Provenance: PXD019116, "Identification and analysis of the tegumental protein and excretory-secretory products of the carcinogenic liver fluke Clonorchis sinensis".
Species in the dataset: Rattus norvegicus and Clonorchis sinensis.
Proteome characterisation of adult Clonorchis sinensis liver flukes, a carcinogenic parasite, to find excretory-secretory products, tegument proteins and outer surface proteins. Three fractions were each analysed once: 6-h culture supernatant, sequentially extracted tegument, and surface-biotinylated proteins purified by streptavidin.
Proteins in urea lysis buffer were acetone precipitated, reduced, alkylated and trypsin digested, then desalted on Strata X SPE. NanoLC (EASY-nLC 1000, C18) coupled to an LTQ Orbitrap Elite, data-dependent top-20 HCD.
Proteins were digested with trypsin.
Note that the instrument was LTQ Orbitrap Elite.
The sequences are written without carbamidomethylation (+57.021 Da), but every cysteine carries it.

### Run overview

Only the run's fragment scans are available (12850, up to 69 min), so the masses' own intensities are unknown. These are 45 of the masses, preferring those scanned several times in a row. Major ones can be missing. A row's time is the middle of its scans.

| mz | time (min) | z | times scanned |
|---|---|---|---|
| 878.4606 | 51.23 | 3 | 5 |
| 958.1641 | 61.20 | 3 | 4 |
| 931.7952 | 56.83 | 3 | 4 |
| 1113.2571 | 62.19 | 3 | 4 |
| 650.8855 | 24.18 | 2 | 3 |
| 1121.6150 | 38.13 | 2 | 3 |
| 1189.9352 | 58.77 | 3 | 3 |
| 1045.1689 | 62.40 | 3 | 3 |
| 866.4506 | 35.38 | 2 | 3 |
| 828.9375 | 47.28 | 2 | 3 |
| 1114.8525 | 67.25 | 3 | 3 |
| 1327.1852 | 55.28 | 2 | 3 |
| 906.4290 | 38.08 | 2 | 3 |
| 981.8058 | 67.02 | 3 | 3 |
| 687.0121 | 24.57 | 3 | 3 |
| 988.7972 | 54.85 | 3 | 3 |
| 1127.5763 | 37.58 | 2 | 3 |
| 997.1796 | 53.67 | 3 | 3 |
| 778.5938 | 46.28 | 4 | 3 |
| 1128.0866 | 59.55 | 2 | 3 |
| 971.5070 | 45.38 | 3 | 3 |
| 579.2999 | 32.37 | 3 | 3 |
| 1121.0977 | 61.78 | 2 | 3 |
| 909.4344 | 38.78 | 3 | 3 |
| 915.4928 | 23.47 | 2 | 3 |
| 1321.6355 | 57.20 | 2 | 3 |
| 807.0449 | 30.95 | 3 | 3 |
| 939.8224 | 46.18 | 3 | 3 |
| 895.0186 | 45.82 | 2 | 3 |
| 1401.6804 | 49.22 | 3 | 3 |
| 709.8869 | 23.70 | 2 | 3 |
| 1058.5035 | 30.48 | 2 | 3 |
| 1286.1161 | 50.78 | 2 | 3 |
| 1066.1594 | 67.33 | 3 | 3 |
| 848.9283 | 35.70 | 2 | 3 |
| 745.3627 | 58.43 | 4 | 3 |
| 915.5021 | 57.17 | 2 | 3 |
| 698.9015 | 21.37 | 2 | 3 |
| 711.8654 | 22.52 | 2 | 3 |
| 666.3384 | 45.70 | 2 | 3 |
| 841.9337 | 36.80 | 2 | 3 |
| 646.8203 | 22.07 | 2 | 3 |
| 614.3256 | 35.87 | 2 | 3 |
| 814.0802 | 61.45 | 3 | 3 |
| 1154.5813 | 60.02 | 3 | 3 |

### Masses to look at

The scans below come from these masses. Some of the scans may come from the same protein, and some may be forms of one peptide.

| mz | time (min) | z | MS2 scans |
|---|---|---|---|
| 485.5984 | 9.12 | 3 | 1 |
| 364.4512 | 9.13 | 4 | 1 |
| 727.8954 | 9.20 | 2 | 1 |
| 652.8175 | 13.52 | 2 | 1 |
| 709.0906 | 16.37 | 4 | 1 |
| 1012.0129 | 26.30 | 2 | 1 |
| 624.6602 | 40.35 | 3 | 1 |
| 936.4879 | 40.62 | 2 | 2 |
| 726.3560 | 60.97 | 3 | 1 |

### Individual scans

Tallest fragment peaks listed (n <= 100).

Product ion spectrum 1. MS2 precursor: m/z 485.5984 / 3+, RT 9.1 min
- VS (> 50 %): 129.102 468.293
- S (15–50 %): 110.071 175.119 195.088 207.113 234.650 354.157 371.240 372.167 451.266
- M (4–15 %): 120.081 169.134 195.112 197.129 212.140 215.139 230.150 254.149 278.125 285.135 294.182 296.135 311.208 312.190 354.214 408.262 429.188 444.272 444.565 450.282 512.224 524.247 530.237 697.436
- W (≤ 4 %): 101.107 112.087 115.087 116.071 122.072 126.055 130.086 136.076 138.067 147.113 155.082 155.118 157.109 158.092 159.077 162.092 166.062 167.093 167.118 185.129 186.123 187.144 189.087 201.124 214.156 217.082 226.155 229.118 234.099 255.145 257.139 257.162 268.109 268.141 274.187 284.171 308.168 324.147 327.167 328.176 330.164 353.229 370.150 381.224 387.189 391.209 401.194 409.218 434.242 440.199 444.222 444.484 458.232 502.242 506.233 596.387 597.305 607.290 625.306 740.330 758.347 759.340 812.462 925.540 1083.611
Rank 1: SFHGTLDTKPPVR (0.99)
Fragment matches: K immonium 101.107, H immonium 110.071, R-NH3 immonium 112.087, F immonium 120.081, y1-H2O 157.109, y1-NH3 158.092, GT internal 159.077, HG-CO internal 167.093, PP-CO internal 167.118, PV-CO internal 169.134, y1 175.119, y3²⁺ 186.123, TL-CO internal 187.144, DT-CO internal 189.087, HG internal 195.088, PP internal 195.112, PV internal 197.129, LD-CO internal 201.124, a2 207.113, TK-H2O internal 212.140, TL internal 215.139, DT internal 217.082, KP internal 226.155, LD internal 229.118, TK internal 230.150, y4²⁺ 234.650, FH-CO internal 257.139, y2-NH3 257.162, y2 274.187, HGT-H2O internal 278.125, FH internal 285.135, PPV internal 294.182, HGT internal 296.135, TLD internal 330.164, y3-H2O 353.229, b3-H2O 354.157, y3-NH3 354.214, y3 371.240, b3 372.167, GTLD internal 387.189, a4 401.194, HGTL internal 409.218, b4 429.188, y4-H2O 450.282, y4-NH3 451.266, y4 468.293, a5 502.242, b5-H2O 512.224, b5 530.237, y5 596.387, b6-H2O 625.306, y6 697.436, b7-H2O 740.330, b7 758.347, y7 812.462, y8 925.540, y10 1083.611

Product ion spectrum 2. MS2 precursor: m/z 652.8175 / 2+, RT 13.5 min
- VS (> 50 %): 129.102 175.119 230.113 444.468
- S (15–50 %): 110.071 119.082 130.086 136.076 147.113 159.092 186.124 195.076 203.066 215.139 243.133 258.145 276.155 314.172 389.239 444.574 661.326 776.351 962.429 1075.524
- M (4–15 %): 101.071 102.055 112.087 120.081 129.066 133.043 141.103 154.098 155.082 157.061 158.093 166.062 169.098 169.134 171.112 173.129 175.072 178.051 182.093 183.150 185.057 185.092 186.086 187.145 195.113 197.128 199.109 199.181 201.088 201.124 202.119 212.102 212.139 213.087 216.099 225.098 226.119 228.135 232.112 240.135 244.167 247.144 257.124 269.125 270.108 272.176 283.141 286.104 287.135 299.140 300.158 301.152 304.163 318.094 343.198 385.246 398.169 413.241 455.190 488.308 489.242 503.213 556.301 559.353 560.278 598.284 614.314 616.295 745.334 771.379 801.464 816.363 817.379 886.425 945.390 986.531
Rank 1: TQIWDTAGQER (0.99)
Fragment matches: Q immonium 101.071, E immonium 102.055, R-NH3 immonium 112.087, y1-NH3 158.093, W immonium 159.092, y1 175.119, a2 202.119, b2-H2O 212.102, b2-NH3 213.087, b2 230.113, AGQ internal 257.124, y2-NH3 287.135, y2 304.163, b3 343.198, y4 489.242, y5 560.278, y6 661.326, y7 776.351, y8 962.429, y9 1075.524

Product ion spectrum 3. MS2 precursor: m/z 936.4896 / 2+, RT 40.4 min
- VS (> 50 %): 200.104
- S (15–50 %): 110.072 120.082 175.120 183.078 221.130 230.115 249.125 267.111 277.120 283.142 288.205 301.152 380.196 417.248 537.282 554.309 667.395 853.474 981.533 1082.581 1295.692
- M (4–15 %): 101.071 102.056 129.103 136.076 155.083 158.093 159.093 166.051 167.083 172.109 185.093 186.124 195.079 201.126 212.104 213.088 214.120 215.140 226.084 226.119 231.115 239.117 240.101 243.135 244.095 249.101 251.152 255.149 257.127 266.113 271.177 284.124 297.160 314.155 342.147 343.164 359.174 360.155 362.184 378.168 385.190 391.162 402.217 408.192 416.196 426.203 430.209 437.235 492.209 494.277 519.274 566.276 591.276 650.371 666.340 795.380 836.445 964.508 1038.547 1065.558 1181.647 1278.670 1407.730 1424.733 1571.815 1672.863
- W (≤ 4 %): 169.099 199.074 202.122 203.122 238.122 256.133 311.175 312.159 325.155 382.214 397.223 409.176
Rank 1: AQTFENVTQWLHELR (0.99)
Fragment matches: Q immonium 101.071, E immonium 102.056, H immonium 110.072, F immonium 120.082, y1-NH3 158.093, W immonium 159.093, a2 172.109, y1 175.120, b2-NH3 183.078, NV-CO internal 186.124, b2 200.104, VT internal 201.126, QT-CO internal 202.122, QT-H2O internal 212.104, NV internal 214.120, EL-CO internal 215.140, TF-CO internal 221.130, EN-H2O internal 226.084, QT internal 230.115, TF-H2O internal 231.115, HE-CO internal 239.117, EL internal 243.135, EN internal 244.095, HE-H2O internal 249.101, TF internal 249.125, LH internal 251.152, HE internal 267.111, y2-NH3 271.177, FE internal 277.120, b3-H2O 283.142, b3-NH3 284.124, y2 288.205, b3 301.152, ENV-H2O internal 325.155, ENV internal 343.164, TFE-H2O internal 360.155, LHE-H2O internal 362.184, TFE internal 378.168, LHE internal 380.196, FEN internal 391.162, TQW internal 416.196, y3 417.248, b4-H2O 430.209, WLH internal 437.235, TFEN internal 492.209, y4-NH3 537.282, y4 554.309, WLHE internal 566.276, y5-NH3 650.371, y5 667.395, y6-NH3 836.445, y6 853.474, y7-NH3 964.508, y7 981.533, y8-NH3 1065.558, y8 1082.581, y9 1181.647, y10-NH3 1278.670, y10 1295.692, y11 1424.733, y12 1571.815, y13 1672.863

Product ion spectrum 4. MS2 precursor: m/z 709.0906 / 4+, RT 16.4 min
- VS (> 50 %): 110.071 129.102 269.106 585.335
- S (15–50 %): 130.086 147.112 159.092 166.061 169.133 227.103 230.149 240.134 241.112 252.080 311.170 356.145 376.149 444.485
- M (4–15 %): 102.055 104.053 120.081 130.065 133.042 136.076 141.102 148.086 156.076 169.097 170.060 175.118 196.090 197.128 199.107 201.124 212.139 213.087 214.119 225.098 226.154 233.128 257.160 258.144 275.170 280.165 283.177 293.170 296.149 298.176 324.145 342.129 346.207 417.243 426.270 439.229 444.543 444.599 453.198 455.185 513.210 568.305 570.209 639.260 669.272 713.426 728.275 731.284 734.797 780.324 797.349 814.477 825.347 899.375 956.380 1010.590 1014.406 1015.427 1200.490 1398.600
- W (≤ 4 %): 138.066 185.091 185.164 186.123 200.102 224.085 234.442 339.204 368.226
Rank 1: MHWDGTLDHPYDPEEPVTKPAAAQK (0.99)
Fragment matches: E immonium 102.055, M immonium 104.053, H immonium 110.071, y1-H2O 129.102, y1-NH3 130.086, Y immonium 136.076, PA-CO internal 141.102, y1 147.112, W immonium 159.092, PA internal 169.097, PV-CO internal 169.133, DP-CO internal 185.091, PV internal 197.128, PE-CO internal 199.107, AQ internal 200.102, VT internal 201.124, TK-H2O internal 212.139, DP internal 213.087, AAA internal 214.119, KP internal 226.154, PE internal 227.103, TK internal 230.149, PAA internal 240.134, a2 241.112, y2-H2O 257.160, y2-NH3 258.144, b2 269.106, y2 275.170, PVT-H2O internal 280.165, y6²⁺ 293.170, HW-CO internal 296.149, PVT internal 298.176, PAAA internal 311.170, HW internal 324.145, DPE internal 342.129, y3 346.207, PEE internal 356.145, KPAA internal 368.226, PYD internal 376.149, y4 417.243, PVTK internal 426.270, PAAAQ internal 439.229, PEEP internal 453.198, b3 455.185, DHPY internal 513.210, y6-NH3 568.305, b4 570.209, y6 585.335, y7 713.426, b6 728.275, PYDPEE internal 731.284, b12²⁺ 734.797, y8 814.477, b8 956.380, y10 1010.590

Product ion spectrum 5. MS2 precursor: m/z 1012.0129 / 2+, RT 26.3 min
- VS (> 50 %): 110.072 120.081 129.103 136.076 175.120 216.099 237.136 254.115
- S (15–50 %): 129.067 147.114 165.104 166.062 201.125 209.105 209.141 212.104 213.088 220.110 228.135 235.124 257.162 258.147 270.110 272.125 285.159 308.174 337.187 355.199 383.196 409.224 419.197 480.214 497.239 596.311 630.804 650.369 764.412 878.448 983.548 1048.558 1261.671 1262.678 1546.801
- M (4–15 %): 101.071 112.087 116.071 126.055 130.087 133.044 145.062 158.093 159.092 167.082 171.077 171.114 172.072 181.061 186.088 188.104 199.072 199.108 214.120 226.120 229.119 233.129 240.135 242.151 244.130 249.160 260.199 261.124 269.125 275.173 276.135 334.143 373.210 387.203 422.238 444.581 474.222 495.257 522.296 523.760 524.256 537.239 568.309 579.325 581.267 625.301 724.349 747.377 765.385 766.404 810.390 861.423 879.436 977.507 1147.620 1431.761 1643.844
Rank 1: HAPGGGGGQRSLSPGGAALGYR (0.65)
Fragment matches: Q immonium 101.071, H immonium 110.072, R-NH3 immonium 112.087, Y immonium 136.076, y1-NH3 158.093, y1 175.120, b2 209.105, y11-H2O²⁺ 522.296, y5 579.325, y6 650.369, y8-NH3 747.377, y8 764.412, y16 1546.801, y18-NH3 1643.844

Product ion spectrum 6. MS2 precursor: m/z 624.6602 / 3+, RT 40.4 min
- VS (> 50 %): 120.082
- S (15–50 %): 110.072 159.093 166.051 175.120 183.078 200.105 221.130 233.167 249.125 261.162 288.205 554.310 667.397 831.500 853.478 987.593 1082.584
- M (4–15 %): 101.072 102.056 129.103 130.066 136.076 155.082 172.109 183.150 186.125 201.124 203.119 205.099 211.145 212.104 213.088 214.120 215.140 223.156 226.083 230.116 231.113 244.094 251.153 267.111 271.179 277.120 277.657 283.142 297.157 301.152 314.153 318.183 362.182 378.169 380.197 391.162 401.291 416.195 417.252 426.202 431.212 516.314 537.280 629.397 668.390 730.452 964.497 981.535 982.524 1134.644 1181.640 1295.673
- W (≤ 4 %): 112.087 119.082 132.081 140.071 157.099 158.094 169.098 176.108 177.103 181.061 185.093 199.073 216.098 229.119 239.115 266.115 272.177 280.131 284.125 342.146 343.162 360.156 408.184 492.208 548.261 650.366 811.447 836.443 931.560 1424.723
Same neutral mass as scan 3, in a different charge state and at about the same time. Recurring here: scan 3's y4, y5, y6, y7, y8, y9, y10 and y11.
Rank 1: AQTFENVTQWLHELR (0.99)
Fragment matches: Q immonium 101.072, E immonium 102.056, H immonium 110.072, R-NH3 immonium 112.087, F immonium 120.082, y1-NH3 158.094, W immonium 159.093, a2 172.109, y1 175.120, b2-NH3 183.078, NV-CO internal 186.125, b2 200.105, VT internal 201.124, QT-H2O internal 212.104, NV internal 214.120, EN-CO internal 216.098, TF-CO internal 221.130, LH-CO internal 223.156, EN-H2O internal 226.083, QT internal 230.116, TF-H2O internal 231.113, HE-CO internal 239.115, EN internal 244.094, TF internal 249.125, LH internal 251.153, HE internal 267.111, y2-NH3 271.179, FE internal 277.120, y4²⁺ 277.657, b3-H2O 283.142, b3-NH3 284.125, y2 288.205, b3 301.152, ENV internal 343.162, TFE-H2O internal 360.156, TFE internal 378.169, LHE internal 380.197, FEN internal 391.162, TQW internal 416.195, y3 417.252, y4-NH3 537.280, y4 554.310, y5-NH3 650.366, y5 667.397, y6-NH3 836.443, y6 853.478, y7-NH3 964.497, y7 981.535, y8 1082.584, y9 1181.640, y10 1295.673, y11 1424.723

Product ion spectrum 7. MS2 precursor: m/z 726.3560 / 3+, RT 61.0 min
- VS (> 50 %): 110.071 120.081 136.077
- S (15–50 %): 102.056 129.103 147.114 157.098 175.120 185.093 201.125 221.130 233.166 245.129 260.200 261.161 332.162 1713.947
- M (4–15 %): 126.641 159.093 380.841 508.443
Rank 1: not identified

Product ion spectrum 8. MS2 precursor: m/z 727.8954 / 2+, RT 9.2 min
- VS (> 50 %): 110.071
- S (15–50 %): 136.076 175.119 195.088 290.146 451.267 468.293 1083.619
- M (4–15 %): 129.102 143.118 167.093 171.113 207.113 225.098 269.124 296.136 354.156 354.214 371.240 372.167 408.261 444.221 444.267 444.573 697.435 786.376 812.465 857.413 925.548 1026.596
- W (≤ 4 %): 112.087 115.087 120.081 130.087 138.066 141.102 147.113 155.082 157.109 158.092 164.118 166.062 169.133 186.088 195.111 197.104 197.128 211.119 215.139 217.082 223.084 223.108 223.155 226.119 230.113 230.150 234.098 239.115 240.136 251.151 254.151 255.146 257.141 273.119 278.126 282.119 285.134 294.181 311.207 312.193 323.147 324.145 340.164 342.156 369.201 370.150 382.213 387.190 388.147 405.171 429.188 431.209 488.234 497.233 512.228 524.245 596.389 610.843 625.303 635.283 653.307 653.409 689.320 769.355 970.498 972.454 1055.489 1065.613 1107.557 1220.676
Same neutral mass as scan 1, at another charge and at about the same time. Shared peaks include that scan's y1, y3, y4, y5, y6, y7, y8 and y10.
Rank 1: SFHGTLDTKPPVR (0.99)
Fragment matches: H immonium 110.071, R-NH3 immonium 112.087, F immonium 120.081, y1-H2O 157.109, y1-NH3 158.092, HG-CO internal 167.093, PV-CO internal 169.133, y1 175.119, HG internal 195.088, PP internal 195.111, PV internal 197.128, a2 207.113, TL internal 215.139, DT internal 217.082, TK internal 230.150, FH-CO internal 257.141, HGT-H2O internal 278.126, FH internal 285.134, PPV internal 294.181, HGT internal 296.136, FHG internal 342.156, b3-H2O 354.156, y3-NH3 354.214, y3 371.240, b3 372.167, GTLD internal 387.190, b4 429.188, y4-NH3 451.267, y4 468.293, b5-H2O 512.228, y5 596.389, y11²⁺ 610.843, y6 697.435, y7 812.465, y8 925.548, y9 1026.596, y10-H2O 1065.613, y10 1083.619, y11 1220.676

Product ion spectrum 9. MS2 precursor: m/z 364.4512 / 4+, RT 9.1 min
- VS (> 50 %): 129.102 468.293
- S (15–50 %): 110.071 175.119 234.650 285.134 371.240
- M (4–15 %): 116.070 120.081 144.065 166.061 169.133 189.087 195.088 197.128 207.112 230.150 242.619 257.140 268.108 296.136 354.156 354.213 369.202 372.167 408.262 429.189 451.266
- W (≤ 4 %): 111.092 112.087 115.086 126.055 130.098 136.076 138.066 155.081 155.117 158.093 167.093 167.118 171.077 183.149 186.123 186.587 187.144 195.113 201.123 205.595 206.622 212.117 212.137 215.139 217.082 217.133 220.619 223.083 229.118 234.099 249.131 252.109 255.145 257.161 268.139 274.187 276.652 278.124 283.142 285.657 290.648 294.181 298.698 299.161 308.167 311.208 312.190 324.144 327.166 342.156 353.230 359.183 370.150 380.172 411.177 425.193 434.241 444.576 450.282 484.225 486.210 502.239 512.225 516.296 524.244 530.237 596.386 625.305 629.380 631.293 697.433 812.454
Same neutral mass as scan 8, at another charge and at about the same time. Shared peaks include scan 8's b3, b4, y1, y3, y4, y5, y6 and y7.
Rank 1: SFHGTLDTKPPVR (0.99)
Fragment matches: H immonium 110.071, R-NH3 immonium 112.087, F immonium 120.081, y1-NH3 158.093, HG-CO internal 167.093, PP-CO internal 167.118, PV-CO internal 169.133, y1 175.119, y3²⁺ 186.123, b3²⁺ 186.587, TL-CO internal 187.144, DT-CO internal 189.087, HG internal 195.088, PP internal 195.113, PV internal 197.128, LD-CO internal 201.123, a2 207.112, TK-H2O internal 212.137, TL internal 215.139, DT internal 217.082, LD internal 229.118, TK internal 230.150, y4²⁺ 234.650, FH-CO internal 257.140, y2-NH3 257.161, y2 274.187, HGT-H2O internal 278.124, FH internal 285.134, PPV internal 294.181, HGT internal 296.136, y5²⁺ 298.698, FHG internal 342.156, y3-H2O 353.230, b3-H2O 354.156, y3-NH3 354.213, y3 371.240, b3 372.167, b4-H2O 411.177, b4 429.189, y4-H2O 450.282, y4-NH3 451.266, y4 468.293, a5 502.239, b5-H2O 512.225, b5 530.237, y5 596.386, b6-H2O 625.305, y6 697.433, y7 812.454

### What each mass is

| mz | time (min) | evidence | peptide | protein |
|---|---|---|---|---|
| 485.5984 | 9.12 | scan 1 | SFHGTLDTKPPVR | Uncharacterized protein (A0A8T1MA24) |
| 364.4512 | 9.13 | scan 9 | SFHGTLDTKPPVR | Uncharacterized protein (A0A8T1MA24) |
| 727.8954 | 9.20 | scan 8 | SFHGTLDTKPPVR | Uncharacterized protein (A0A8T1MA24) |
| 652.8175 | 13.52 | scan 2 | TQIWDTAGQER | Ras-related protein Rab-25 (A0A8T1LXM8) |
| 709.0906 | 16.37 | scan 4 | MHWDGTLDHPYDPEEPVTKPAAAQK | Uncharacterized protein (A0A8T1MA24) |
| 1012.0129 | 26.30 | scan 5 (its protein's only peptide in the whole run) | HAPGGGGGQRSLSPGGAALGYR (uncertain) | Rbm15, if the peptide is right (rests on one peptide) |
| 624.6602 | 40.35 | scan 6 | AQTFENVTQWLHELR | Ras-related protein Rab-25 (A0A8T1LXM8) |
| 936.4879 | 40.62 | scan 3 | AQTFENVTQWLHELR | Ras-related protein Rab-25 (A0A8T1LXM8) |
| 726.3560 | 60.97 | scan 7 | no label | - |

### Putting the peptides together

- Scans 1, 4, 8 and 9: 2 peptides of Uncharacterized protein (CSKR_203325, A0A8T1MA24). These scans cover residues 90-127 of its 127 residues.
- Scans 2, 3 and 6: 2 peptides of Ras-related protein Rab-25 (CSKR_103240, A0A8T1LXM8). These scans cover residues 66-76 and 100-114 of its 215 residues.